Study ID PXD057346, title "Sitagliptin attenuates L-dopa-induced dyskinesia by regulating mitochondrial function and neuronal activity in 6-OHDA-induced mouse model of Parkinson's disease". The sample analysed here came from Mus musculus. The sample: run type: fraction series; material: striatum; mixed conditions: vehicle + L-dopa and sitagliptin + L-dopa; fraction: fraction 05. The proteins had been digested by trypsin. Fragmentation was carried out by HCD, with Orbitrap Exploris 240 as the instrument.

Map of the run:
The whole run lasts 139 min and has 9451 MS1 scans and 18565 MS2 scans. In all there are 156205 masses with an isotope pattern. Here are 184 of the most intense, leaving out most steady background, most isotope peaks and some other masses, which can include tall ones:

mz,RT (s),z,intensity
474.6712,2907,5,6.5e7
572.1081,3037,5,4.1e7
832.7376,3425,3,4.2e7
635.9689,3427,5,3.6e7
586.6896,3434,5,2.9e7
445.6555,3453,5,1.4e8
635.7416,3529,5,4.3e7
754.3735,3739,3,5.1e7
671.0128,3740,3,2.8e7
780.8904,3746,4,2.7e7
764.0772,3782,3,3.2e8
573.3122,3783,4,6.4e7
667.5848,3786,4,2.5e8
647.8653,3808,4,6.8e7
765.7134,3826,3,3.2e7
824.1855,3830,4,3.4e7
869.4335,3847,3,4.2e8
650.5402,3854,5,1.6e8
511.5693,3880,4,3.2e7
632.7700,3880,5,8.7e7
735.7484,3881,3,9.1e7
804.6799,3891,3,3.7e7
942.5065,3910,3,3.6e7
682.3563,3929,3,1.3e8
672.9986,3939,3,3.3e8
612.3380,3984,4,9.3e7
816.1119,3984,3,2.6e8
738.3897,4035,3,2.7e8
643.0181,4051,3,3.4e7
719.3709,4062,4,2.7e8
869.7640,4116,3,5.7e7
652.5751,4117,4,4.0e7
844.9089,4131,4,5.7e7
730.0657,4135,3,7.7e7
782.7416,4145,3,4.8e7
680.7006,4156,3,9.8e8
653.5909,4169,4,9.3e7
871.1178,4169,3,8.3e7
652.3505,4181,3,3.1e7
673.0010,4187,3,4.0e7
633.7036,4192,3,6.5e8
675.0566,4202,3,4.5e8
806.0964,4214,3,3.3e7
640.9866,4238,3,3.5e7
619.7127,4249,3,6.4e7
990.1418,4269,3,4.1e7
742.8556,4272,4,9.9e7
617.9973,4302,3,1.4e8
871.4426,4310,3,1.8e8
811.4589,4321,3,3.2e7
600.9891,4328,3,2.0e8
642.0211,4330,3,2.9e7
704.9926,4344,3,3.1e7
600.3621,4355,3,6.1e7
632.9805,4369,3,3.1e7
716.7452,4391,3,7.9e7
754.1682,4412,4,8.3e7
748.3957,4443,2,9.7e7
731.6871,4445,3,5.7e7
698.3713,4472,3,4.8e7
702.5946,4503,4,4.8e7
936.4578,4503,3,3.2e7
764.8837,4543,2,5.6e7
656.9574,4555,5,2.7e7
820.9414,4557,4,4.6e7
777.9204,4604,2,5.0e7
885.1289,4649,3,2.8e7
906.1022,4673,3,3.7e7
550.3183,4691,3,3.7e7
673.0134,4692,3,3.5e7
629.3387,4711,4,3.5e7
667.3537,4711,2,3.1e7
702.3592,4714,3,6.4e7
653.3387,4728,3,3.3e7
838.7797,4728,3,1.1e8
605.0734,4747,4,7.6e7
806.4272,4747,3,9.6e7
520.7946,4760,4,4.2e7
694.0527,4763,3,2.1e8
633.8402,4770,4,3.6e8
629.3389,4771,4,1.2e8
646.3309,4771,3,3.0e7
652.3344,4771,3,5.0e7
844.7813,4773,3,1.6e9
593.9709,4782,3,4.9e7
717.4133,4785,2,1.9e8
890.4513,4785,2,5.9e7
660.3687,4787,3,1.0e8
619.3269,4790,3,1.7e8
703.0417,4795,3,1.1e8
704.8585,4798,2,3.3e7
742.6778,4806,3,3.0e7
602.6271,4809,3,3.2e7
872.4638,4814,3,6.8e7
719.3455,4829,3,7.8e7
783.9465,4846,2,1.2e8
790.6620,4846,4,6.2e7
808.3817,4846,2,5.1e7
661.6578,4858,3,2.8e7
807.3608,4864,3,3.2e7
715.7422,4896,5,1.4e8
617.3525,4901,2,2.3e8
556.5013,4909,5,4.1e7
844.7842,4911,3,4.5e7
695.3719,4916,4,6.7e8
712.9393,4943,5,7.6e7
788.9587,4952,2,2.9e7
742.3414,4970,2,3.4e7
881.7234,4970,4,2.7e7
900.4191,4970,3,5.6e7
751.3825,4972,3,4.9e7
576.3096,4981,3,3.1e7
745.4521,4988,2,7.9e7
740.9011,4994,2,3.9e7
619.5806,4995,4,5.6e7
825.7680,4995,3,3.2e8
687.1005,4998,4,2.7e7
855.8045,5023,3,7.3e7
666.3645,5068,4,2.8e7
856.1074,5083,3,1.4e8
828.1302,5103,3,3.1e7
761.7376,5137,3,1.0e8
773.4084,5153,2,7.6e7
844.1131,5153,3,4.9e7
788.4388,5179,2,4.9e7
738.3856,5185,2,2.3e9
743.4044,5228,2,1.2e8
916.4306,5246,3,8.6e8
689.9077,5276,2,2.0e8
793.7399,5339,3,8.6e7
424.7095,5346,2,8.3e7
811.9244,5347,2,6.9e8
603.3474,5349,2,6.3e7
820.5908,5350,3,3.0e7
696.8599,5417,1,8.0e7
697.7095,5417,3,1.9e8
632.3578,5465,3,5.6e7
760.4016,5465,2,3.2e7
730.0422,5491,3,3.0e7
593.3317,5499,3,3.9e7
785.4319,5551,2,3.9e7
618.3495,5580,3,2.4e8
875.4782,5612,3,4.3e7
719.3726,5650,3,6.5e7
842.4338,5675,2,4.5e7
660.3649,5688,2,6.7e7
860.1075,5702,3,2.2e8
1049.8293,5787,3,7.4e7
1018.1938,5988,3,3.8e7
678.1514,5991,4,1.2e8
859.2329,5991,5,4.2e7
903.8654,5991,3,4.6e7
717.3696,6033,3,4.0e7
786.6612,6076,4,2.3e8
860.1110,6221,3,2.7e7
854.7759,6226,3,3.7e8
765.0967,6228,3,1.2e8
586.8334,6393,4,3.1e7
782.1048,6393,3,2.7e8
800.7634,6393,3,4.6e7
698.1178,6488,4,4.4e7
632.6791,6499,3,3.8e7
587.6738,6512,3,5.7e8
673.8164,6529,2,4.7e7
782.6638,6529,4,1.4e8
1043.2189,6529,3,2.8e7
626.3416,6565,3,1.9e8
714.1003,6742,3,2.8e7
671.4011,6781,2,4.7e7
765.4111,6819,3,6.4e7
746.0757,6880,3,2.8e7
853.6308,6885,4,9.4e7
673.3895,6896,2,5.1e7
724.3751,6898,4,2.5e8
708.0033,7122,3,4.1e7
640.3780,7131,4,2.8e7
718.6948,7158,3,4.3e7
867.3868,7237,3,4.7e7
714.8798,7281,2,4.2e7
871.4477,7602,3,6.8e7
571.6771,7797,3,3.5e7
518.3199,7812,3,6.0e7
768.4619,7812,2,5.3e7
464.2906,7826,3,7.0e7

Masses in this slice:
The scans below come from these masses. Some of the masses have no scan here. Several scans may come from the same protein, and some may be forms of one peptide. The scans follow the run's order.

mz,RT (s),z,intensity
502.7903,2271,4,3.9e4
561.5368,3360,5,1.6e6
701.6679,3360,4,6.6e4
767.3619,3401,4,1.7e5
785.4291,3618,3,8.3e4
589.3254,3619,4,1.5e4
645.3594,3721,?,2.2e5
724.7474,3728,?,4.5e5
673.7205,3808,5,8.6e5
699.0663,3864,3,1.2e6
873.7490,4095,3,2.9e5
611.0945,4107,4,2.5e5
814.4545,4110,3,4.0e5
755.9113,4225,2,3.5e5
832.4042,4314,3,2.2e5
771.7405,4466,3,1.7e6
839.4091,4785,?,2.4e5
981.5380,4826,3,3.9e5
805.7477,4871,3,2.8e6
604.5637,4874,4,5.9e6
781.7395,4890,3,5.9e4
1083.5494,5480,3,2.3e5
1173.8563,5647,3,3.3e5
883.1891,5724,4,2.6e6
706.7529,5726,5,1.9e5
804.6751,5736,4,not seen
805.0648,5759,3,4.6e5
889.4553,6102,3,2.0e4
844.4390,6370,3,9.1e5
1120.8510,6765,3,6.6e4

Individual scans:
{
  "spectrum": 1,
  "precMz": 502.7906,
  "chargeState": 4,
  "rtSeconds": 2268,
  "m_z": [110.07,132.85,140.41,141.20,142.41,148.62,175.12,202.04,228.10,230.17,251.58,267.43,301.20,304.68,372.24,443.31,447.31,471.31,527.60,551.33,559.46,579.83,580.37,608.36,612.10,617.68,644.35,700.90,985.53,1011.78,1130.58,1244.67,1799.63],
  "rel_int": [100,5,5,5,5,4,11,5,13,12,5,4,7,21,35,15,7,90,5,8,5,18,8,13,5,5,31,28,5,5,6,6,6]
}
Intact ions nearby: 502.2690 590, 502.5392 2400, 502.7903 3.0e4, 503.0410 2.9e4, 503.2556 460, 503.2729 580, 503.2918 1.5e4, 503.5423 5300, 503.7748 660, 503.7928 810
Ions assigned:
- y1, 175.12
- y7 2+, 551.33
- y8 2+, 579.83
- y9 2+, 644.35
- y10 2+, 700.90
- b1, 301.20
- b2, 372.24
- b3, 471.31
- b4, 608.36
- b4 2+, 304.68
- a3, 443.31
- a4, 580.37
- immonium H, 110.07
- tag ion, 230.17
Best candidate: [+229.1629]-AAVHLEGK[+229.1629]IEQAQR
Confidence: 99%
Other candidates: none close
Source protein: Vinculin (Vcl, Q64727)

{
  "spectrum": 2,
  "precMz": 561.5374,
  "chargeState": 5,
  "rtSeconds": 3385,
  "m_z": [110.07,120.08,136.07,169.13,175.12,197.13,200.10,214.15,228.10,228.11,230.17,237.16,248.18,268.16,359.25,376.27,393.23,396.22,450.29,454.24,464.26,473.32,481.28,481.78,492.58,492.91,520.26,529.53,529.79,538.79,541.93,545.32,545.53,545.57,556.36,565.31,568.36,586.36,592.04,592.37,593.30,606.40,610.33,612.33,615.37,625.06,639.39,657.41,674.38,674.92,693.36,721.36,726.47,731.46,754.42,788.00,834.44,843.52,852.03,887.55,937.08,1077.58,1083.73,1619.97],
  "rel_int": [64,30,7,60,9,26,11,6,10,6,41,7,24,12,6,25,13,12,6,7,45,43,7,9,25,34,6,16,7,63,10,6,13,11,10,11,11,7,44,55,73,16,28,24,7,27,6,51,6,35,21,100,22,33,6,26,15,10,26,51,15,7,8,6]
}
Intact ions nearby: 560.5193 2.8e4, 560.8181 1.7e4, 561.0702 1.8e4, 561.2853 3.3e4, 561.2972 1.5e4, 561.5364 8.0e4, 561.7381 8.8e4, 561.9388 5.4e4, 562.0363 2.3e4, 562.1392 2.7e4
Ions assigned:
- y1, 175.12
- y4, 726.47
- y5, 1083.73
- y6 2+, 606.40
- y7 2+, 674.92
- y7 3+, 450.29
- y8 2+, 731.46
- y9 2+, 788.00
- y10 2+, 852.03
- y10 3+, 568.36
- y11 2+, 887.55
- y11 3+, 592.04
- y12 2+, 937.08
- y12 3+, 625.06
- y13 3+, 657.41
- b1, 393.23
- b2, 464.26
- b3, 593.30
- b4, 721.36
- b5, 834.44
- y10-NH3 2+, 843.52
- a3, 565.31
- a4, 693.36
- int PV-CO, 169.13
- int PV, 197.13
- int AQ, 200.10
- int PVA, 268.16
- int PVAQ, 396.22
- immonium H, 110.07
- immonium Y, 136.07
- tag ion, 230.17
- y11 3+ isotope, 592.37
Best candidate: [+229.1629]-YAEQLPVAQIIHQK[+229.1629]PK[+229.1629]PR
Confidence: 99%
Other candidates: none close
Source protein: GPI-anchor transamidase (Pigk, Q9CXY9)

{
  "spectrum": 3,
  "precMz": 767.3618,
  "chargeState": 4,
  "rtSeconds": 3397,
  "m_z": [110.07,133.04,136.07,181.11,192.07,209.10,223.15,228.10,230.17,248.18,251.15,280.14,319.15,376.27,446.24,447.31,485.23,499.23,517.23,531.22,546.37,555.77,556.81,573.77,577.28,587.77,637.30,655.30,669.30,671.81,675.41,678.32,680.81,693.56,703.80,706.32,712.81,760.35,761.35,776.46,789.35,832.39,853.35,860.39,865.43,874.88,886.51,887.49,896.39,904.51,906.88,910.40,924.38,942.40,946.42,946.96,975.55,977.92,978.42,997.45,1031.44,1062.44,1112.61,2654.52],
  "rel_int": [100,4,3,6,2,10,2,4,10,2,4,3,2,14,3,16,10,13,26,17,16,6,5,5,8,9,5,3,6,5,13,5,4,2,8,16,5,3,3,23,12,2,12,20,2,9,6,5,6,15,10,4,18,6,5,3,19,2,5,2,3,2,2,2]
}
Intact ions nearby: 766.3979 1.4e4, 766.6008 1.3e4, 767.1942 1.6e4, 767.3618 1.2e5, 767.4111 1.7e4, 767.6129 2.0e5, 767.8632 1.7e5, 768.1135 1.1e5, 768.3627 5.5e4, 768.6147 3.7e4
Ions assigned:
- y1, 376.27
- y2, 447.31
- y3, 546.37
- y4, 675.41
- y5, 776.46
- y6, 904.51
- y7, 975.55
- y8, 1112.61
- y8 2+, 556.81
- y14 2+, 865.43
- y15 2+, 946.96
- b2, 446.24
- b3, 577.28
- b4, 706.32
- b5, 853.35
- b6, 924.38
- b7 2+, 531.22
- b8 2+, 587.77
- b9 2+, 669.30
- b10 2+, 712.81
- b13 2+, 906.88
- b14 2+, 942.40
- b15 2+, 977.92
- y6-H2O, 886.51
- y6-NH3, 887.49
- b5-CH4SO, 789.35
- b6-CH4SO, 860.39
- b7-CH4SO, 997.45
- b10-H2O 2+, 703.80
- b11-H2O 2+, 760.35
- a4, 678.32
- a6, 896.39
- int AH-CO, 181.11
- int AH, 209.10
- int HL-CO, 223.15
- int HL, 251.15
- int AAH, 280.14
- immonium H, 110.07
- immonium C(cam), 133.04
- immonium Y, 136.07
- tag ion, 230.17
Best candidate: [+229.1629]-SEMEM[+15.9949]AHLYSLC[+57.0215]DAAHAQTEVAK[+229.1629]
Confidence: 99%
Other candidates: none close
Source protein: Mitochondrial import receptor subunit TOM70 (Tomm70, Q9CZW5)

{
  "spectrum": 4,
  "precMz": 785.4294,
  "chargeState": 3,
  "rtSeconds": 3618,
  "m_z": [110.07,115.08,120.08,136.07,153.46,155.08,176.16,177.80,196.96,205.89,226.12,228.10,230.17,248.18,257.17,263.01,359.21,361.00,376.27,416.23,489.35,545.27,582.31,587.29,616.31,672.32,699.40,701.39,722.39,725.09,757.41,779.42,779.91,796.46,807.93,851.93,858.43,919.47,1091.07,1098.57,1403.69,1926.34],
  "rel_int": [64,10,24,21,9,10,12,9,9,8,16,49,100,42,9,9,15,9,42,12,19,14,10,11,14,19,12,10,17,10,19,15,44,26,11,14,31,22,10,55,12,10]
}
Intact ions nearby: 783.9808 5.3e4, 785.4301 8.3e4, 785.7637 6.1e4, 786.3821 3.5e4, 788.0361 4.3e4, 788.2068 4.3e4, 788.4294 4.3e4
Ions assigned:
- y1, 376.27
- y2, 489.35
- y5, 796.46
- y8 2+, 699.40
- b1, 359.21
- b2, 416.23
- b3, 545.27
- b4, 616.31
- b6, 858.43
- b9 2+, 722.39
- b10 2+, 779.91
- b12 2+, 851.93
- p-H2O 3+, 779.42
- int VK[+229.1629]EN[+0.9840], 701.39
- immonium Y, 136.07
- tag ion, 230.17
Best candidate: [+229.1629]-EGEALEVK[+229.1629]EN[+0.9840]SGYLK[+229.1629]
Confidence: 99%
Other candidates: none close
Source protein: Mitochondrial import receptor subunit TOM70 (Tomm70, Q9CZW5)

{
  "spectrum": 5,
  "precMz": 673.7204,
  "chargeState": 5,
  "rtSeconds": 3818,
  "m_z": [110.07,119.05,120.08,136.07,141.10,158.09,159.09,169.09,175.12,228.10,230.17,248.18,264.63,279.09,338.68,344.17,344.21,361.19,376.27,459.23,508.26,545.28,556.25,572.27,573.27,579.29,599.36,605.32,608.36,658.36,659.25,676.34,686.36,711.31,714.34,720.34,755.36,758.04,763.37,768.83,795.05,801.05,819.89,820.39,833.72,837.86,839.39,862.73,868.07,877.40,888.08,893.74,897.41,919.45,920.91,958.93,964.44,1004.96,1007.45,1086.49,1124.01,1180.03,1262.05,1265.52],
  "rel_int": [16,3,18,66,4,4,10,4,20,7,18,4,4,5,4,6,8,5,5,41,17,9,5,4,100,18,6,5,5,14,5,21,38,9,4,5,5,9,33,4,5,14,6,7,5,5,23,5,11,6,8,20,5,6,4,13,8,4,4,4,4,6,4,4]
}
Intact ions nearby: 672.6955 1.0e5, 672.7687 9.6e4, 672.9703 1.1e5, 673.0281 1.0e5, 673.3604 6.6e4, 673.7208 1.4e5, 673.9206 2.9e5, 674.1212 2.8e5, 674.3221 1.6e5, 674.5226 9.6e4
Ions assigned:
- y1, 175.12
- y2, 361.19
- y3, 508.26
- y4, 579.29
- y5, 676.34
- y5 2+, 338.68
- y6, 763.37
- y8, 1007.45
- y10, 1265.52
- y11 2+, 711.31
- y12 2+, 768.83
- y15 3+, 720.34
- y16 3+, 758.04
- y17 3+, 801.05
- y18 3+, 839.39
- y19 3+, 893.74
- b1, 344.21
- b2, 459.23
- b3, 573.27
- b4, 686.36
- b6, 964.44
- b17 3+, 868.07
- y1-NH3, 158.09
- y2-NH3, 344.17
- b3-NH3, 556.25
- a3, 545.28
- a4, 658.36
- int PA-CO, 141.10
- int PA, 169.09
- int YD, 279.09
- immonium H, 110.07
- immonium F, 120.08
- immonium Y, 136.07
- immonium W, 159.09
- tag ion, 230.17
Best candidate: [+229.1629]-NDNIYDELQK[+229.1629]HDREEEDSPAFWR
Confidence: 99%
Other candidates: none close
Source protein: Bis(5'-adenosyl)-triphosphatase (Fhit, O89106)

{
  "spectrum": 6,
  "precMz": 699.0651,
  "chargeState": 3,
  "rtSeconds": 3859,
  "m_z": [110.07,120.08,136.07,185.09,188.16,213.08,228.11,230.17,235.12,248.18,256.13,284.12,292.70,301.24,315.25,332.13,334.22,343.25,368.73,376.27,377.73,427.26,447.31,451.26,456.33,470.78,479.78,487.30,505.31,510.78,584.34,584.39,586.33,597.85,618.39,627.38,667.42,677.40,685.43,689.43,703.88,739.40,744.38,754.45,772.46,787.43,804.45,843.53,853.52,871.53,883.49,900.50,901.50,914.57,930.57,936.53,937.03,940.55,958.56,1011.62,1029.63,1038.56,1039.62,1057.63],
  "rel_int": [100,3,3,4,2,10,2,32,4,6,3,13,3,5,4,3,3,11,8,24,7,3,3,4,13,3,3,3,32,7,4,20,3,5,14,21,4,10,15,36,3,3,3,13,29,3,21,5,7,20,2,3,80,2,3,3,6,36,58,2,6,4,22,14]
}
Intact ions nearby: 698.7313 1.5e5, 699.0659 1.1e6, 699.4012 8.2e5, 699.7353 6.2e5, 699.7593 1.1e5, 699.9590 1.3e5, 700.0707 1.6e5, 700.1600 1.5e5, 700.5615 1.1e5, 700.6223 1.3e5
Ions assigned:
- y1, 376.27
- y2, 505.31
- y3, 618.39
- y4, 689.43
- y5, 804.45
- y6, 901.50
- y6 2+, 451.26
- y7, 1038.56
- b1, 343.25
- b2, 456.33
- b3, 584.39
- b4, 685.43
- b5, 772.46
- b6, 871.53
- b7, 958.56
- b8, 1057.63
- b9 2+, 597.85
- b11 2+, 703.88
- b12 2+, 739.40
- y2-H2O, 487.30
- y5-NH3, 787.43
- y6-H2O, 883.49
- y7-H2O 2+, 510.78
- b4-H2O, 667.42
- b5-H2O, 754.45
- b6-H2O, 853.52
- b7-H2O, 940.55
- b8-H2O, 1039.62
- a1, 315.25
- a6, 843.53
- a7, 930.57
- a8, 1029.63
- int PD-CO, 185.09
- int PD, 213.08
- int HP, 235.12
- int PDA, 284.12
- immonium H, 110.07
- tag ion, 230.17
Best candidate: [+229.1629]-LLQTSVSVHPDAIEK[+229.1629]
Confidence: 99%
Other candidates: none close
Source protein: ELMO domain-containing protein 1 (Elmod1, Q3V1U8)

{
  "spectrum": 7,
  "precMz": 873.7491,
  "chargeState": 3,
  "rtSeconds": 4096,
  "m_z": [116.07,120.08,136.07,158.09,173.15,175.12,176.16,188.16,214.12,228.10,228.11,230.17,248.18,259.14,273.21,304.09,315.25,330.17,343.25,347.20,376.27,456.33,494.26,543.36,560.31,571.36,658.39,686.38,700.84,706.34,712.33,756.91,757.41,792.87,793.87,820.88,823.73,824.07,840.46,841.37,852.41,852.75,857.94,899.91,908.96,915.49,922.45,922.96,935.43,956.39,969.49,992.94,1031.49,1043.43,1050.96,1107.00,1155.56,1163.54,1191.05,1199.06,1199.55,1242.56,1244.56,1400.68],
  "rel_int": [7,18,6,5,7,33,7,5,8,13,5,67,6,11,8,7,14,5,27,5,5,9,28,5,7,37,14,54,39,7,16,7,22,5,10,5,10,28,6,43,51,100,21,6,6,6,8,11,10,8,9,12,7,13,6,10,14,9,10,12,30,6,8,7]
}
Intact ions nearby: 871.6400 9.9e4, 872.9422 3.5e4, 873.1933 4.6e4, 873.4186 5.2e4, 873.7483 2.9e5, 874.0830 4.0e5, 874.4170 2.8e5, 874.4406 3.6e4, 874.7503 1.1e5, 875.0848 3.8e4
Ions assigned:
- y1, 175.12
- y3, 347.20
- y4, 494.26
- y5, 712.33
- y6, 841.37
- y7, 956.39
- y8, 1043.43
- y9, 1400.68
- y9 2+, 700.84
- y11 2+, 793.87
- b1, 343.25
- b2, 456.33
- b3, 571.36
- b4, 686.38
- b5, 757.41
- y1-NH3, 158.09
- y2-NH3, 259.14
- y3-NH3, 330.17
- b6-CH4SO, 840.46
- b7-CH4SO, 969.49
- b9-CH4SO, 1155.56
- b16-H2O 2+, 1163.54
- a1, 315.25
- a3, 543.36
- a4, 658.39
- p-CH4SO 3+, 852.41
- int DK[+229.1629]S, 560.31
- immonium F, 120.08
- tag ion, 230.17
- p-CH4SO 3+ isotope, 852.75
Best candidate: [+229.1629]-LLDDAM[+15.9949]EADK[+229.1629]SDEW[+31.9898]FATR
Confidence: 90%
Other candidates: none close
Source protein: Glyoxalase domain-containing protein 4 (Glod4, Q9CPV4)

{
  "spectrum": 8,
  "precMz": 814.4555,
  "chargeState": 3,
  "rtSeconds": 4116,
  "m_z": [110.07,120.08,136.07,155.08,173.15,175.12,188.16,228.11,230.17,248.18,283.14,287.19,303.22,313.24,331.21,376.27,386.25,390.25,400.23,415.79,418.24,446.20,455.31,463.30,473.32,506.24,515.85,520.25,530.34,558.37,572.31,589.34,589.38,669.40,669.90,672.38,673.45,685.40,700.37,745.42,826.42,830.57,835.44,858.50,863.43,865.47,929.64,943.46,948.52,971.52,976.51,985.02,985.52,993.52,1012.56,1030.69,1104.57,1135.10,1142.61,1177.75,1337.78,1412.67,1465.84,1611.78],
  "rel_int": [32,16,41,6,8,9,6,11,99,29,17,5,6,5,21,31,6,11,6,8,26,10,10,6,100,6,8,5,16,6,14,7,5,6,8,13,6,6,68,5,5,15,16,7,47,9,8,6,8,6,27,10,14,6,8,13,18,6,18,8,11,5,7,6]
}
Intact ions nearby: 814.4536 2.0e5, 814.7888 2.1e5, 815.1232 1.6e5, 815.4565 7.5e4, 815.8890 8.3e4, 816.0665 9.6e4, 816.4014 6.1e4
Ions assigned:
- y1, 376.27
- y2, 473.32
- y3, 830.57
- y3 2+, 415.79
- y4, 929.64
- y5, 1030.69
- y5 2+, 515.85
- y6, 1177.75
- y6 2+, 589.38
- y7, 1337.78
- y7 2+, 669.40
- y8, 1465.84
- y13 2+, 1012.56
- b1, 331.21
- b2, 418.24
- b4, 572.31
- b5, 700.37
- b6, 863.43
- b7, 976.51
- b8, 1104.57
- b12, 1611.78
- b13 2+, 985.02
- y2-H2O, 455.31
- b2-H2O, 400.23
- a1, 303.22
- a2, 390.25
- a5, 672.38
- a6, 835.44
- a7, 948.52
- int PG, 155.08
- int PGQ, 283.14
- int PGQY, 446.20
- int TVK[+229.1629], 558.37
- immonium F, 120.08
- immonium Y, 136.07
- tag ion, 230.17
- y7 2+ isotope, 669.90
- b13 2+ isotope, 985.52
Best candidate: [+229.1629]-TSPGQYIQC[+57.0215]FTVK[+229.1629]PK[+229.1629]
Confidence: 99%
Other candidates: none close
Source protein: Dedicator of cytokinesis protein 1 (Dock1, Q8BUR4)

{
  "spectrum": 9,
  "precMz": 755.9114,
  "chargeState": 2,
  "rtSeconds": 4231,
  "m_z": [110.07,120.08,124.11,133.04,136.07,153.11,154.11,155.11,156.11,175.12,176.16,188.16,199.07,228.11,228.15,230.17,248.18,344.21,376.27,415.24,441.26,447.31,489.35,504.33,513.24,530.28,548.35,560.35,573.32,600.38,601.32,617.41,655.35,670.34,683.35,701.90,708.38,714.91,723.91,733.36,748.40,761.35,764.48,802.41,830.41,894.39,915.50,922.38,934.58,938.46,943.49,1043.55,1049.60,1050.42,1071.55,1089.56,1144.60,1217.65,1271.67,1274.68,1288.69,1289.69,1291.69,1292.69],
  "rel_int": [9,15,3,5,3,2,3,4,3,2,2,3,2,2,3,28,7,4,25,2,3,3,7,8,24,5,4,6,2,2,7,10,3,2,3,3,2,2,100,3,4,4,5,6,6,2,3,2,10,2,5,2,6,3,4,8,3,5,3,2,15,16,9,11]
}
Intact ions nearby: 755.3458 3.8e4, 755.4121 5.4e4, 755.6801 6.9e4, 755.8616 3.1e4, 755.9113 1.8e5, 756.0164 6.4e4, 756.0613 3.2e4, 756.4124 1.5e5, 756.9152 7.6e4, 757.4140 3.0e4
Ions assigned: -
Best candidate: no peptide assigned

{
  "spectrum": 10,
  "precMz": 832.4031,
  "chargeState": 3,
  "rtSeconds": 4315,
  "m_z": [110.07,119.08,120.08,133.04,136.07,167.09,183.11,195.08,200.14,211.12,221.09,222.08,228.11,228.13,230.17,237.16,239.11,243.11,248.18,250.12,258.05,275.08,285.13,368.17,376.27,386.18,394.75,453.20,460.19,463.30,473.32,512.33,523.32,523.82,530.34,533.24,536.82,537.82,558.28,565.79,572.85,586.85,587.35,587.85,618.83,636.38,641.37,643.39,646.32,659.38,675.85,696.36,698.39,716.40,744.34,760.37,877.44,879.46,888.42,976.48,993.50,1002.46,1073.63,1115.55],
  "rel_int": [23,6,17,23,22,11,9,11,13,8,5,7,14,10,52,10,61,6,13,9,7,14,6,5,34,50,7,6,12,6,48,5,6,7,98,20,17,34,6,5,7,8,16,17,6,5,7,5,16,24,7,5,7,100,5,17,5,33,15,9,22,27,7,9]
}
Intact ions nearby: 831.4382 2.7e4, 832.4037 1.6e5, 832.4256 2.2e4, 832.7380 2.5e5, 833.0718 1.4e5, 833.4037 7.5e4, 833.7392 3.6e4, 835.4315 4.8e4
Ions assigned:
- y1, 376.27
- y2, 473.32
- y2 2+, 237.16
- y3, 530.34
- y4, 659.38
- y5, 716.40
- y6, 879.46
- y7, 993.50
- b2, 239.11
- b3, 386.18
- b4, 533.24
- b5, 646.32
- b6, 760.37
- b8, 888.42
- b9, 1002.46
- b10, 1115.55
- b10 2+, 558.28
- y3-H2O, 512.33
- y4-H2O, 641.37
- y5-H2O, 698.39
- y7-NH3, 976.48
- b3-H2O, 368.17
- a2, 211.12
- int LN-CO, 200.14
- int YG, 221.09
- int LN, 228.13
- int NAG, 243.11
- int C[+57.0215]N, 275.08
- int HF, 285.13
- immonium H, 110.07
- immonium F, 120.08
- immonium C(cam), 133.04
- immonium Y, 136.07
- tag ion, 230.17
Best candidate: THFFLNAGNLC[+57.0215]NLNYGEGPK[+229.1629]
Confidence: 99%
Other candidates: none close
Source protein: Sorting and assembly machinery component 50 homolog (Samm50, Q8BGH2)

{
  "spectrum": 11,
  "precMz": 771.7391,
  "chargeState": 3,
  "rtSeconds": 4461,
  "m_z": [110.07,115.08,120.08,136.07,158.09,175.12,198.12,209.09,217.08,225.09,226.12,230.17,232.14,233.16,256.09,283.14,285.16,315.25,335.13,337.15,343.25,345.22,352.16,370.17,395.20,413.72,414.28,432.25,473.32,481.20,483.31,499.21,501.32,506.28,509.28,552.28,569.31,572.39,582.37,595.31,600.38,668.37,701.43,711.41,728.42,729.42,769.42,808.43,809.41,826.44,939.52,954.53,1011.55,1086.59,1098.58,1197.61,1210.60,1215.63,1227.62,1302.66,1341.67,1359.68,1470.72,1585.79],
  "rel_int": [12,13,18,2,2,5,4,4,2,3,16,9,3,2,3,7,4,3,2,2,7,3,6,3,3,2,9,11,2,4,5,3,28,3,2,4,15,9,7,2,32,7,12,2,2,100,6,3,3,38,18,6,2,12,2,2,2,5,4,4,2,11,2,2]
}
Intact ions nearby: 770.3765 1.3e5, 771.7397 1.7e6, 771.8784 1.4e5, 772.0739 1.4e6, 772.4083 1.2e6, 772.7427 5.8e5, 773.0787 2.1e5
Ions assigned:
- y1, 175.12
- y2, 232.14
- y3, 345.22
- y4, 432.25
- y5, 569.31
- y5 2+, 285.16
- y6, 668.37
- y7, 769.42
- y8, 826.44
- y8 2+, 413.72
- y9, 939.52
- y10, 1086.59
- y11, 1215.63
- y12, 1302.66
- y13, 1359.68
- b1, 343.25
- b2, 414.28
- b3, 501.32
- b4, 600.38
- b5, 729.42
- b7, 954.53
- b8, 1011.55
- b9, 1098.58
- b10, 1227.62
- y1-NH3, 158.09
- y5-NH3, 552.28
- y8-H2O, 808.43
- y8-NH3, 809.41
- y11-H2O, 1197.61
- y13-H2O, 1341.67
- y14-NH3, 1470.72
- b3-H2O, 483.31
- b4-H2O, 582.37
- b5-H2O, 711.41
- b10-NH3, 1210.60
- a1, 315.25
- a3, 473.32
- a4, 572.39
- a5, 701.43
- int PQ-CO, 198.12
- int SE, 217.08
- int HS, 225.09
- int PQ, 226.12
- int PQG, 283.14
- int PQGS, 370.17
- int GTVH, 395.20
- int PQGSE, 499.21
- immonium H, 110.07
- immonium F, 120.08
- tag ion, 230.17
Best candidate: [+229.1629]-LASVEPQGSEFLGTVHSLGR
Confidence: 99%
Other candidates: none close
Source protein: Basal cell adhesion molecule (Bcam, Q9R069)

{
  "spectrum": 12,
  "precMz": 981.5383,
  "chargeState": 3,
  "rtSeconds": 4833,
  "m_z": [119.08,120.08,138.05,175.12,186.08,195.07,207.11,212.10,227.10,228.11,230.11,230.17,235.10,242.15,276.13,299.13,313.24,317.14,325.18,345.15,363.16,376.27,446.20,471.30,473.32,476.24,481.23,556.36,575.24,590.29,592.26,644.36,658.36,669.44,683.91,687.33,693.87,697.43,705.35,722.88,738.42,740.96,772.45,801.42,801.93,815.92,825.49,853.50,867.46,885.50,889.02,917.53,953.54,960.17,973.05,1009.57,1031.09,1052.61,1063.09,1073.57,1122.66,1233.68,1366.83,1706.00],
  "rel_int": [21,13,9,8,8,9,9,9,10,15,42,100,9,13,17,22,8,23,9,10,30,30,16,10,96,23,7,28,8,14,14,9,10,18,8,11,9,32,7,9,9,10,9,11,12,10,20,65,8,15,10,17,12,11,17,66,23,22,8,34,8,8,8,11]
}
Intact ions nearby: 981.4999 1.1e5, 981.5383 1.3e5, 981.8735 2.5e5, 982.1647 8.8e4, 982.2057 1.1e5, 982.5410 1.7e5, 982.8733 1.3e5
Ions assigned:
- y1, 376.27
- y2, 473.32
- y7, 1073.57
- y9 2+, 772.45
- y11 2+, 885.50
- y15 2+, 1063.09
- b2, 230.11
- b3, 317.14
- b5, 592.26
- b6, 705.35
- y3-CH4SO, 556.36
- y4-CH4SO, 669.44
- y7-CH4SO, 1009.57
- y8-CH4SO, 1366.83
- y11-CH4SO, 1706.00
- y11-CH4SO 2+, 853.50
- y15-CH4SO 2+, 1031.09
- b2-H2O, 212.10
- b3-H2O, 299.13
- b4-H2O, 446.20
- b5-NH3, 575.24
- b6-H2O, 687.33
- int QSF-H2O, 345.15
- int QSF, 363.16
- int SFQL, 476.24
- int PELK[+229.1629], 697.43
- immonium F, 120.08
- tag ion, 230.17
Best candidate: TQSFQLIVQGAPELK[+229.1629]PNEIM[+15.9949]PK[+229.1629]
Confidence: 90%
Other candidates: none close
Source protein: Basal cell adhesion molecule (Bcam, Q9R069)

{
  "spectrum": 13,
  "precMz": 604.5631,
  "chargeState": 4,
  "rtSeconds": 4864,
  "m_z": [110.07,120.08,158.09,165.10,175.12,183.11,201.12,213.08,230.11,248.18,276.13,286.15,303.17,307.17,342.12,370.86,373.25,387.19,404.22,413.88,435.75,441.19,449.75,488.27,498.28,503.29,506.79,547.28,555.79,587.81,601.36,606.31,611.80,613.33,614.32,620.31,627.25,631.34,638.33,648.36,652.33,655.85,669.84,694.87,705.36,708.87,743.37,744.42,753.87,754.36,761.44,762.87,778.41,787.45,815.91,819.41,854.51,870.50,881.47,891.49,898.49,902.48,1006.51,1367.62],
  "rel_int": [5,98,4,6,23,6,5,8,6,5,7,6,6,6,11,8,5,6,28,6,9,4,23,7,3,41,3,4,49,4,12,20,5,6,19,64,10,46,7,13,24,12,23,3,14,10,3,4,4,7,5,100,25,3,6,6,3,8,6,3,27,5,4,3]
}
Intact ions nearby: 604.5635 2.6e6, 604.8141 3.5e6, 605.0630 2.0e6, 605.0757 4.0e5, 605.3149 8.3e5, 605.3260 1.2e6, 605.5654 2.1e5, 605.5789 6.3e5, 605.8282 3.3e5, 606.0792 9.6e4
Ions assigned:
- y1, 175.12
- y2, 303.17
- y3, 404.22
- y4, 503.29
- y5, 631.34
- y6, 778.41
- y7, 891.49
- y8, 1006.51
- b3, 648.36
- b4, 761.44
- b5, 898.49
- b5 2+, 449.75
- b6 2+, 498.28
- b7 2+, 555.79
- b7 3+, 370.86
- b8 2+, 620.31
- b8 3+, 413.88
- b9 2+, 669.84
- b10 2+, 705.36
- b11 2+, 762.87
- b12 2+, 819.41
- y1-NH3, 158.09
- y2-NH3, 286.15
- y3-NH3, 387.19
- y5-H2O, 613.33
- y5-NH3, 614.32
- y5-H2O 2+, 307.17
- b4-NH3, 744.42
- b5-NH3, 881.47
- b7-NH3 2+, 547.28
- b8-NH3 2+, 611.80
- b11-H2O 2+, 753.87
- b11-NH3 2+, 754.36
- a5, 870.50
- int VT-H2O, 183.11
- int VT, 201.12
- int PD, 213.08
- int TQ, 230.11
- int FQ, 276.13
- int PDE, 342.12
- int PDEV, 441.19
- int PDEVAD, 627.25
- immonium H, 110.07
- immonium F, 120.08
Best candidate: [+229.1629]-FRDLHPDEVADLFQVTQR
Confidence: 99%
Other candidates: none close
Source protein: Bis(5'-adenosyl)-triphosphatase (Fhit, O89106)

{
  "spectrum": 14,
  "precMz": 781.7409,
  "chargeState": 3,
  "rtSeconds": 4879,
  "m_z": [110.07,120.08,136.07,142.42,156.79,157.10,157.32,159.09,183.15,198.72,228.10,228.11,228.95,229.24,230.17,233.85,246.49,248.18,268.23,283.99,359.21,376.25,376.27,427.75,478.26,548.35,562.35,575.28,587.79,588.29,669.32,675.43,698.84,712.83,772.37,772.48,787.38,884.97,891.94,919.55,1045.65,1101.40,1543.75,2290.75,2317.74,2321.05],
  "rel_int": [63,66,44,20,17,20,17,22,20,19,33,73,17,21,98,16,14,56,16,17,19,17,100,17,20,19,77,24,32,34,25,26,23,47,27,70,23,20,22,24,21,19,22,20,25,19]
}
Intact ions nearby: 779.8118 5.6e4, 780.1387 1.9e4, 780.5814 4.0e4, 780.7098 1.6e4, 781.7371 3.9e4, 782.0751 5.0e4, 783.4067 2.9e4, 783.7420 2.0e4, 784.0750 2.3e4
Ions assigned:
- y1, 376.27
- y2, 562.35
- y3, 675.43
- y4, 772.48
- y5, 919.55
- y13 2+, 884.97
- b1, 359.21
- b3, 575.28
- b9 2+, 587.79
- b10 2+, 669.32
- b11 2+, 712.83
- int GV, 157.10
- immonium F, 120.08
- immonium Y, 136.07
- immonium W, 159.09
- tag ion, 230.17
- b9 2+ isotope, 588.29
Best candidate: [+229.1629]-ETDRGVSAEYSFPLWK[+229.1629]
Confidence: 99%
Other candidates: none close
Source protein: Sorting and assembly machinery component 50 homolog (Samm50, Q8BGH2)

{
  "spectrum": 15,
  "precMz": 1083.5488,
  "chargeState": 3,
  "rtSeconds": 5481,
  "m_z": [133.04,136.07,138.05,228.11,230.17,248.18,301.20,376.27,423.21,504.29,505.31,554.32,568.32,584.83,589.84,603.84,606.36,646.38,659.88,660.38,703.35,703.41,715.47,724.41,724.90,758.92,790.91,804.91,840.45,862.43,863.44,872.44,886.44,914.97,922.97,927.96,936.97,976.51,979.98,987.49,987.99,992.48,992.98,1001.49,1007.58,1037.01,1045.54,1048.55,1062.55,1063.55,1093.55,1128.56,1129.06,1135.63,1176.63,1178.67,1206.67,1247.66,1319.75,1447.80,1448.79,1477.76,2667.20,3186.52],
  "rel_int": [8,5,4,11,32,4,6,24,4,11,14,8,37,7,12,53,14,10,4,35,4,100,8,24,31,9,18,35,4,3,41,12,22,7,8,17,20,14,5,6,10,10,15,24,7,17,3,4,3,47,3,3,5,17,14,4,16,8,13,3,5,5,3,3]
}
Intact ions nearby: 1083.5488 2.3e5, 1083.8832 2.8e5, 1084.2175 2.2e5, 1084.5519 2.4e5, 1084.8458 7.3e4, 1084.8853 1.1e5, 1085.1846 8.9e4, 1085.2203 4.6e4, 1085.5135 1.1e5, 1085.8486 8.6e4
Ions assigned:
- y1, 376.27
- y2, 505.31
- y3, 606.36
- y4, 703.41
- y5, 863.44
- y6, 976.51
- y7, 1063.55
- y8, 1176.63
- y9, 1247.66
- y11, 1477.76
- b1, 301.20
- b3, 715.47
- b5, 1007.58
- b5 2+, 504.29
- b6, 1135.63
- b6 2+, 568.32
- b7, 1206.67
- b7 2+, 603.84
- b8, 1319.75
- b8 2+, 660.38
- b9, 1448.79
- b9 2+, 724.90
- b10 2+, 804.91
- b11 2+, 886.44
- b12 2+, 936.97
- b13 2+, 1001.49
- b14 2+, 1037.01
- b15 2+, 1093.55
- y5-H2O 2+, 423.21
- y7-H2O, 1045.54
- b12-H2O 2+, 927.96
- b13-H2O 2+, 992.48
- b13-NH3 2+, 992.98
- b16-NH3 2+, 1128.56
- a7, 1178.67
- immonium C(cam), 133.04
- immonium Y, 136.07
- tag ion, 230.17
- b16-NH3 2+ isotope, 1129.06
Best candidate: [+229.1629]-AGK[+229.1629]YEQAIQ[+0.9840]C[+57.0215]YTEAISLC[+57.0215]PTEK[+229.1629]
Confidence: 99%
Other candidates: none close
Source protein: Mitochondrial import receptor subunit TOM70 (Tomm70, Q9CZW5)

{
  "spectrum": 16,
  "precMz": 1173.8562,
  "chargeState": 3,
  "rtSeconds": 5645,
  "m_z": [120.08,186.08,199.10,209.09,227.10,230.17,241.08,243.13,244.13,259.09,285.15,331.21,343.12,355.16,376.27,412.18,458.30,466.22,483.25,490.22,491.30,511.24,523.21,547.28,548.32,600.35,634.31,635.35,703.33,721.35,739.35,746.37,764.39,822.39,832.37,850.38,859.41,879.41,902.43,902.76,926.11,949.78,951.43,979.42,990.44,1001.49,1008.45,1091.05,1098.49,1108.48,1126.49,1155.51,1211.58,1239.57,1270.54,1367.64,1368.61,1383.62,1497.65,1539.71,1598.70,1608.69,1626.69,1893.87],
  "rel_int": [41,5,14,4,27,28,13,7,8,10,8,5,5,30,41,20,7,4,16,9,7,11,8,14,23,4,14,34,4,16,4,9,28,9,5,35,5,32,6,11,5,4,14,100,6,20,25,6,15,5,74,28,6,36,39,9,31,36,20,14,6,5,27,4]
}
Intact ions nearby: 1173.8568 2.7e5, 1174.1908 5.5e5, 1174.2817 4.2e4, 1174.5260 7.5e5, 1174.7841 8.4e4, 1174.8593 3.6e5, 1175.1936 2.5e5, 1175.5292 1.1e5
Ions assigned:
- y1, 376.27
- y2, 491.30
- y3, 548.32
- y4, 635.35
- y5, 764.39
- y6, 879.41
- y7, 1008.45
- y8, 1155.51
- y9, 1270.54
- y10, 1383.62
- y12, 1539.71
- y15, 1893.87
- b1, 331.21
- b3, 547.28
- b4, 634.31
- b5, 721.35
- b6, 850.38
- b7, 979.42
- b8, 1126.49
- b9, 1239.57
- b10, 1368.61
- b11, 1497.65
- b12, 1626.69
- y5-H2O, 746.37
- y7-H2O, 990.44
- b5-H2O, 703.33
- b6-H2O, 832.37
- b8-H2O, 1108.48
- b12-H2O, 1608.69
- a6, 822.39
- a7, 951.43
- a8, 1098.49
- a9, 1211.58
- a12, 1598.70
- int QG, 186.08
- int EP-CO, 199.10
- int EP-H2O, 209.09
- int EP, 227.10
- int EE-H2O, 241.08
- int LE, 243.13
- int EE, 259.09
- int QGV, 285.15
- int PEQ, 355.16
- int PEQG, 412.18
- int PEQGV, 511.24
- immonium F, 120.08
- tag ion, 230.17
Best candidate: [+229.1629]-TSESSEEFLEEEPEQGVIDFEDESGDK[+229.1629]
Confidence: 99%
Other candidates: none close
Source protein: Soluble lamin-associated protein of 75 kDa (Fam169a, Q5XG69)

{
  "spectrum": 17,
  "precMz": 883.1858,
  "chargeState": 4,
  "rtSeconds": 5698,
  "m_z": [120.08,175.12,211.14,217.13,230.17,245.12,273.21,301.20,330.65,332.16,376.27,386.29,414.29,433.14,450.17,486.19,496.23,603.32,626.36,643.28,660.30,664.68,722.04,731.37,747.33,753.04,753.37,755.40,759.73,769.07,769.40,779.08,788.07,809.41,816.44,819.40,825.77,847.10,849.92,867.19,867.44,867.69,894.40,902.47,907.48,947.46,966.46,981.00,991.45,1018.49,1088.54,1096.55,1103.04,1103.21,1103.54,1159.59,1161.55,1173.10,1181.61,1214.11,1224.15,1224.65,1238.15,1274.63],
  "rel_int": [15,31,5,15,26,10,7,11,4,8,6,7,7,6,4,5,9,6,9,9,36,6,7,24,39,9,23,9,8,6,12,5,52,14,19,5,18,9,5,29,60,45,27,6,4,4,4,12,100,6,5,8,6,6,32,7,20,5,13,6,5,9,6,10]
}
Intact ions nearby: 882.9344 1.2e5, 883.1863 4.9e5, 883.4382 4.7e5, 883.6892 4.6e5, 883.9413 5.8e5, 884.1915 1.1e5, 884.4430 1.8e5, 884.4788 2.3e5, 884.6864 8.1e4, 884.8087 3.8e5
Ions assigned:
- y1, 175.12
- y3, 450.17
- y5, 660.30
- y5 2+, 330.65
- y6, 747.33
- y7, 894.40
- y8, 991.45
- y8 2+, 496.23
- y10, 1161.55
- y11, 1274.63
- y15 2+, 981.00
- y22 3+, 947.46
- b1, 301.20
- b2, 414.29
- b5, 819.40
- b6, 966.46
- b17 3+, 809.41
- b18 3+, 847.10
- y3-NH3, 433.14
- y5-NH3, 643.28
- b4-CH4SO, 626.36
- b5-CH4SO, 755.40
- b6-CH4SO, 902.47
- a1, 273.21
- a2, 386.29
- p-CH4SO 4+, 867.19
- int LP, 211.14
- int PF-CO, 217.13
- int PF, 245.12
- int PFS, 332.16
- int PLC[+57.0215]D, 486.19
- immonium F, 120.08
- tag ion, 230.17
- p-CH4SO 4+ isotope, 867.44
- p-CH4SO 4+ 2nd isotope, 867.69
Best candidate: [+229.1629]-ALM[+15.9949]EEFFRQGDK[+229.1629]EAELGLPFSPLC[+57.0215]DR
Confidence: 99%
Other candidates: none close
Source protein: Dual specificity calcium/calmodulin-dependent 3',5'-cyclic nucleotide phosphodiesterase 1B (Pde1b, Q01065)

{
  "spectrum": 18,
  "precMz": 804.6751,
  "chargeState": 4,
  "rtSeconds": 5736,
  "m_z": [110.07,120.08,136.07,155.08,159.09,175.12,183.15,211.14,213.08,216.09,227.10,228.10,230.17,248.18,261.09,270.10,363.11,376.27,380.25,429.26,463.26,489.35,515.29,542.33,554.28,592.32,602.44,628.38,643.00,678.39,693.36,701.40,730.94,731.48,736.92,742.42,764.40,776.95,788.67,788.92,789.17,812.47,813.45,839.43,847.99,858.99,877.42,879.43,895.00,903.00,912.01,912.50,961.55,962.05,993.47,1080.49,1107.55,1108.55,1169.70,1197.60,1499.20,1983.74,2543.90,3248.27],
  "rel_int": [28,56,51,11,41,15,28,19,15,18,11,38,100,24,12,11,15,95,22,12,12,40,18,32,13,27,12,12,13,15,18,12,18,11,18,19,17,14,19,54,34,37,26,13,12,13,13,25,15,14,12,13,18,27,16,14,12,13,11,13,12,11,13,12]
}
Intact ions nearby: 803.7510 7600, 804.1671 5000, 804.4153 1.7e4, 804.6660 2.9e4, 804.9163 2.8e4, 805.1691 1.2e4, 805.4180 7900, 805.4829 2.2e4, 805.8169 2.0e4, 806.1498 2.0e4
Ions assigned:
- y1, 376.27
- y2, 489.35
- y3, 602.44
- y4, 731.48
- y9 2+, 776.95
- y10 2+, 812.47
- y11 2+, 847.99
- y12 2+, 912.01
- y13 2+, 961.55
- b2, 429.26
- b3, 592.32
- b4, 693.36
- b5, 764.40
- y12-H2O 2+, 903.00
- immonium F, 120.08
- immonium Y, 136.07
- tag ion, 230.17
- y13 2+ isotope, 962.05
Best candidate: [+229.1629]-QAYTANNSSQVQAAMK[+229.1629]GFEEIIK[+229.1629]
Confidence: 99%
Other candidates: none close
Source protein: Mitochondrial import receptor subunit TOM70 (Tomm70, Q9CZW5)

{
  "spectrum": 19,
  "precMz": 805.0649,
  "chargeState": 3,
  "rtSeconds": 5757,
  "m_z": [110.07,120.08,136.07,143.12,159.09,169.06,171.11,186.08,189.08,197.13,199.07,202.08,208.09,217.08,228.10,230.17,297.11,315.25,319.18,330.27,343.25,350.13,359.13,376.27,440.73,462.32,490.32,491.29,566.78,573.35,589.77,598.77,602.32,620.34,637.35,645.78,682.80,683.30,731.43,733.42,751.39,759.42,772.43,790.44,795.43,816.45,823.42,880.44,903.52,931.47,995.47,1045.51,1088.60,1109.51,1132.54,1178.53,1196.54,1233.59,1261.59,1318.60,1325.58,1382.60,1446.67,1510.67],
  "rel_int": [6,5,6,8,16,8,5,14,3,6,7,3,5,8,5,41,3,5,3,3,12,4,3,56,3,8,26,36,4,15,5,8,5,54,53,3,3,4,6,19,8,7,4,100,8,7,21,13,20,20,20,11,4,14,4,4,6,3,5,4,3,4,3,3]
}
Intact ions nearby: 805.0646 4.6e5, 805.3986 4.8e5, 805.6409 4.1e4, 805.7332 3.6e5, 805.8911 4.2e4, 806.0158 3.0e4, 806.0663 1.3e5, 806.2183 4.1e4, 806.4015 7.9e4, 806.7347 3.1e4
Ions assigned:
- y1, 376.27
- y2, 491.29
- y3, 620.34
- y4, 733.42
- y5, 790.44
- y6, 903.52
- y8, 1088.60
- b1, 343.25
- b2, 490.32
- b3, 637.35
- b4, 823.42
- b5, 880.44
- b6, 995.47
- b7, 1109.51
- b8, 1196.54
- b9, 1325.58
- b10, 1382.60
- b11, 1510.67
- y3-H2O, 602.32
- y5-H2O, 772.43
- b3-CH4SO, 573.35
- b4-CH4SO, 759.42
- b5-CH4SO, 816.45
- b6-CH4SO, 931.47
- b7-CH4SO, 1045.51
- b8-CH4SO, 1132.54
- b8-H2O, 1178.53
- b9-CH4SO, 1261.59
- b10-CH4SO, 1318.60
- b11-CH4SO, 1446.67
- a1, 315.25
- a2, 462.32
- a4, 795.43
- int IG-CO, 143.12
- int IG, 171.11
- int GQ, 186.08
- int SE-CO, 189.08
- int SE-H2O, 199.07
- int NS, 202.08
- int SE, 217.08
- int WGD, 359.13
- immonium F, 120.08
- immonium W, 159.09
- tag ion, 230.17
Best candidate: [+229.1629]-LFM[+15.9949]WGDNSEGQIGLEDK[+229.1629]
Confidence: 99%
Other candidates: none close
Source protein: X-linked retinitis pigmentosa GTPase regulator (Rpgr, Q9R0X5)

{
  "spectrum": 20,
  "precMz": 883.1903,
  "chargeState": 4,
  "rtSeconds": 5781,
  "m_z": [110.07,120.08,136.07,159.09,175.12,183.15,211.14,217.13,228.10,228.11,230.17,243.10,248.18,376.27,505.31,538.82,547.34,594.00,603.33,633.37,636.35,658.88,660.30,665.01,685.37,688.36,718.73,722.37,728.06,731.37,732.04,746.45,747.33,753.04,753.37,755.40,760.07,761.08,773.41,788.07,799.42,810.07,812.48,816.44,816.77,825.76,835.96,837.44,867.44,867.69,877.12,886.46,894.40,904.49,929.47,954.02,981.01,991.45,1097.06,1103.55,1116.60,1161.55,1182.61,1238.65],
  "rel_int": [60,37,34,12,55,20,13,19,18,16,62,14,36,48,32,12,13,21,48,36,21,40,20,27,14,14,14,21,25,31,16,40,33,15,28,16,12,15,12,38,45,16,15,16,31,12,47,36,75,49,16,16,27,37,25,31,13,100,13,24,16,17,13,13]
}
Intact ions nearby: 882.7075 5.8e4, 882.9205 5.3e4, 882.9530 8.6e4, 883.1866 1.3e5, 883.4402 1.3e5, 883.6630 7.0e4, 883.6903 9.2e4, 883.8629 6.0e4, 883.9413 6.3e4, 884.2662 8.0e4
The same precursor as scan 17. Recurring here: that scan's y1, y5, y6, y7, y8, y10 and y15 2+.
Ions assigned:
- y1, 175.12
- y5, 660.30
- y6, 747.33
- y7, 894.40
- y8, 991.45
- y10, 1161.55
- y15 2+, 981.01
- b5-CH4SO, 755.40
- immonium F, 120.08
- tag ion, 230.17
Best candidate: [+229.1629]-ALM[+15.9949]EEFFRQGDK[+229.1629]EAELGLPFSPLC[+57.0215]DR
Confidence: 90%
Other candidates: none close
Source protein: Dual specificity calcium/calmodulin-dependent 3',5'-cyclic nucleotide phosphodiesterase 1B (Pde1b, Q01065)

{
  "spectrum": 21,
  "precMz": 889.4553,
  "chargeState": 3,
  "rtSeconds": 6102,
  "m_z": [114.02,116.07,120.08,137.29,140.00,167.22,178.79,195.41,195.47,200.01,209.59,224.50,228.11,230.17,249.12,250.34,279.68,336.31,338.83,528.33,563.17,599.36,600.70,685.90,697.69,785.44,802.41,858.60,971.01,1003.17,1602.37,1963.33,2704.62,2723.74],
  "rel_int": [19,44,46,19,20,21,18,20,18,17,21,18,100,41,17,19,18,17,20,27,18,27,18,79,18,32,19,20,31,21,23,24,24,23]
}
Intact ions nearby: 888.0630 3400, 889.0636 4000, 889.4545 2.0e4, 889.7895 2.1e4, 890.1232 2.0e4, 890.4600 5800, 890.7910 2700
Ions assigned:
- y1, 116.07
- b4, 528.33
- b5, 599.36
- b6, 785.44
- b9 2+, 685.90
- b14 2+, 971.01
- immonium F, 120.08
- tag ion, 230.17
Best candidate: [+229.1629]-AGLGAWVEK[+229.1629]PTEQDQFSFTP
Confidence: 90%
Other candidates: none close
Source protein: Double-stranded RNA-specific editase 1 (Adarb1, Q91ZS8)

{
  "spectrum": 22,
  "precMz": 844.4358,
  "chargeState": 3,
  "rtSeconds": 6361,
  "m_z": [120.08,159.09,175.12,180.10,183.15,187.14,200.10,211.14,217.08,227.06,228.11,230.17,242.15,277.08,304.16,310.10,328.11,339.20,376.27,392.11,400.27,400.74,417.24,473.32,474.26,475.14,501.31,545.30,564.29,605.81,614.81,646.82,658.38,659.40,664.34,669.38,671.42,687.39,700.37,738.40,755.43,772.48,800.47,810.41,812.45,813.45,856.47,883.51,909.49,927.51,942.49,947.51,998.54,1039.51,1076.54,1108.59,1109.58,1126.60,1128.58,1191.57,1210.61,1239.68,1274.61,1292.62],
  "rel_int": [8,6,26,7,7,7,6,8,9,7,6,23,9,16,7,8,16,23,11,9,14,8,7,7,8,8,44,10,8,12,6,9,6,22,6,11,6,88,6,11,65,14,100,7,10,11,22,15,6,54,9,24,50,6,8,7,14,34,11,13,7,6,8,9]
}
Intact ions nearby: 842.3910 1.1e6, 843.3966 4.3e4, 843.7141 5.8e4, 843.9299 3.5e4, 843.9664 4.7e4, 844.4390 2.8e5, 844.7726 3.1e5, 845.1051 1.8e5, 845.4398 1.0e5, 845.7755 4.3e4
Ions assigned:
- y1, 175.12
- y2, 304.16
- y3, 417.24
- y4, 545.30
- y5, 658.38
- y6, 755.43
- y7, 856.47
- y8, 927.51
- y9, 998.54
- y10, 1126.60
- y11, 1239.68
- b2, 400.27
- b3, 501.31
- b4, 687.39
- b5, 800.47
- b6, 947.51
- b7, 1076.54
- b8, 1191.57
- b9, 1292.62
- y6-NH3, 738.40
- y8-H2O, 909.49
- y10-H2O, 1108.59
- y10-NH3, 1109.58
- b4-H2O, 669.38
- b6-CH4SO, 883.51
- b9-H2O, 1274.61
- a3, 473.32
- a4, 659.40
- a5, 772.48
- int PL-CO, 183.15
- int QA, 200.10
- int PL, 211.14
- int DT, 217.08
- int LQ, 242.15
- int M[+15.9949]E, 277.08
- int PLQ, 339.20
- int M[+15.9949]ED, 392.11
- immonium W, 159.09
- tag ion, 230.17
Best candidate: [+229.1629]-GLTWLM[+15.9949]EDTLQAATPLQIER
Confidence: 99%
Other candidates: none close
Source protein: 1-phosphatidylinositol 4,5-bisphosphate phosphodiesterase gamma-1 (Plcg1, Q62077)

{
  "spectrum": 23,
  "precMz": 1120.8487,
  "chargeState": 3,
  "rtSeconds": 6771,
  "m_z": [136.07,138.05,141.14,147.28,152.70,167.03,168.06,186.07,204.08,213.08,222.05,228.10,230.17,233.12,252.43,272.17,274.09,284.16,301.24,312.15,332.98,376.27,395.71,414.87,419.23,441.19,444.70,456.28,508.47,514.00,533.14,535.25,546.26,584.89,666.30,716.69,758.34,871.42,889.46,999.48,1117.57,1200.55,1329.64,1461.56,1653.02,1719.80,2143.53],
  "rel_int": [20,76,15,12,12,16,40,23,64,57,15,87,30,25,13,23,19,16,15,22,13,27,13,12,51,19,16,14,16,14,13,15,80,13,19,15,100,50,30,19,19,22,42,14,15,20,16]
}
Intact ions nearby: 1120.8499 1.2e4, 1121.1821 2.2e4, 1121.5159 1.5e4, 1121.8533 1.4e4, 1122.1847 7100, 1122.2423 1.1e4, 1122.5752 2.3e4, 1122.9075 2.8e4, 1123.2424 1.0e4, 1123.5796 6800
Ions assigned:
- y2, 272.17
- y3, 419.23
- y7, 889.46
- y9, 1117.57
- y11, 1329.64
- b3, 546.26
- b5, 758.34
- b6, 871.42
- b7, 999.48
- b9, 1200.55
- int PDV, 312.15
- int DPDI, 441.19
- immonium Y, 136.07
- tag ion, 230.17
Best candidate: [+229.1629]-NSDPDIQSNMPDVPYEPDLDIEIDFPR
Confidence: 90%
Other candidates: none close
Source protein: Zinc finger MYM-type protein 2 (Zmym2, Q9CU65)

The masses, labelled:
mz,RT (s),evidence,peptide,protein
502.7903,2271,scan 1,[+229.1629]-AAVHLEGK[+229.1629]IEQAQR,Vcl
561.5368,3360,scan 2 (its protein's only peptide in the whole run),[+229.1629]-YAEQLPVAQIIHQK[+229.1629]PK[+229.1629]PR,Pigk (rests on one peptide)
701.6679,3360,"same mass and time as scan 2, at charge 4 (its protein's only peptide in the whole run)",[+229.1629]-YAEQLPVAQIIHQK[+229.1629]PK[+229.1629]PR,Pigk (rests on one peptide)
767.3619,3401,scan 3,[+229.1629]-SEMEM[+15.9949]AHLYSLC[+57.0215]DAAHAQTEVAK[+229.1629],Tomm70
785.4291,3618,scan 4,[+229.1629]-EGEALEVK[+229.1629]EN[+0.9840]SGYLK[+229.1629],Tomm70
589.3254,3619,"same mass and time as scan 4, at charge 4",[+229.1629]-EGEALEVK[+229.1629]EN[+0.9840]SGYLK[+229.1629],Tomm70
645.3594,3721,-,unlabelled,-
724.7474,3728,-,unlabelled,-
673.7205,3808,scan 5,[+229.1629]-NDNIYDELQK[+229.1629]HDREEEDSPAFWR,Fhit
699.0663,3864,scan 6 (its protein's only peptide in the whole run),[+229.1629]-LLQTSVSVHPDAIEK[+229.1629],Elmod1 (rests on one peptide)
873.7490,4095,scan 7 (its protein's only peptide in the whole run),[+229.1629]-LLDDAM[+15.9949]EADK[+229.1629]SDEW[+31.9898]FATR,Glod4 (rests on one peptide)
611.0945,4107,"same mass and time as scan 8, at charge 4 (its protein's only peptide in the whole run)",[+229.1629]-TSPGQYIQC[+57.0215]FTVK[+229.1629]PK[+229.1629],Dock1 (rests on one peptide)
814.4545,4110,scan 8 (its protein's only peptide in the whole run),[+229.1629]-TSPGQYIQC[+57.0215]FTVK[+229.1629]PK[+229.1629],Dock1 (rests on one peptide)
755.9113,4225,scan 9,unlabelled,-
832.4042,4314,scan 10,THFFLNAGNLC[+57.0215]NLNYGEGPK[+229.1629],Samm50
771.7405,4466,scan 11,[+229.1629]-LASVEPQGSEFLGTVHSLGR,Bcam
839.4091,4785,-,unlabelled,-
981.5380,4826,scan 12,TQSFQLIVQGAPELK[+229.1629]PNEIM[+15.9949]PK[+229.1629],Bcam
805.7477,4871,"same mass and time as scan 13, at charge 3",[+229.1629]-FRDLHPDEVADLFQVTQR,Fhit
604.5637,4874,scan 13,[+229.1629]-FRDLHPDEVADLFQVTQR,Fhit
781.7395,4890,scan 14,[+229.1629]-ETDRGVSAEYSFPLWK[+229.1629],Samm50
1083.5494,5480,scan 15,[+229.1629]-AGK[+229.1629]YEQAIQ[+0.9840]C[+57.0215]YTEAISLC[+57.0215]PTEK[+229.1629],Tomm70
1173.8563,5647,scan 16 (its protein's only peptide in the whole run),[+229.1629]-TSESSEEFLEEEPEQGVIDFEDESGDK[+229.1629],Fam169a (rests on one peptide)
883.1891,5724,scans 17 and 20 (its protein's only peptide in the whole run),[+229.1629]-ALM[+15.9949]EEFFRQGDK[+229.1629]EAELGLPFSPLC[+57.0215]DR,Pde1b (rests on one peptide)
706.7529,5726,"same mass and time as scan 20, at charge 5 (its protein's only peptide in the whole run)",[+229.1629]-ALM[+15.9949]EEFFRQGDK[+229.1629]EAELGLPFSPLC[+57.0215]DR,Pde1b (rests on one peptide)
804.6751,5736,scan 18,[+229.1629]-QAYTANNSSQVQAAMK[+229.1629]GFEEIIK[+229.1629],Tomm70
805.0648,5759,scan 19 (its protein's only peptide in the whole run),[+229.1629]-LFM[+15.9949]WGDNSEGQIGLEDK[+229.1629],Rpgr (rests on one peptide)
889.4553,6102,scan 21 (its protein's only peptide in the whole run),[+229.1629]-AGLGAWVEK[+229.1629]PTEQDQFSFTP,Adarb1 (rests on one peptide)
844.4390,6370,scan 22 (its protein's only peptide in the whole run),[+229.1629]-GLTWLM[+15.9949]EDTLQAATPLQIER,Plcg1 (rests on one peptide)
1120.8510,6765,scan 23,[+229.1629]-NSDPDIQSNMPDVPYEPDLDIEIDFPR,Zmym2

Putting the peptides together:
- Scans 3, 4, 15 and 18: 4 peptides of Mitochondrial import receptor subunit TOM70 (Tomm70, Q9CZW5). These scans cover residues 130-151, 289-303, 451-473 and 580-602 of its 611 residues.
- Scans 5 and 13: 2 peptides of Bis(5'-adenosyl)-triphosphatase (Fhit, O89106). These scans cover residues 47-64 and 110-132 of its 150 residues.
- Scans 10 and 14: 2 peptides of Sorting and assembly machinery component 50 homolog (Samm50, Q8BGH2). These scans cover residues 206-221 and 393-412 of its 469 residues.
- Scans 11 and 12: 2 peptides of Basal cell adhesion molecule (Bcam, Q9R069). These scans cover residues 72-91 and 431-452 of its 622 residues.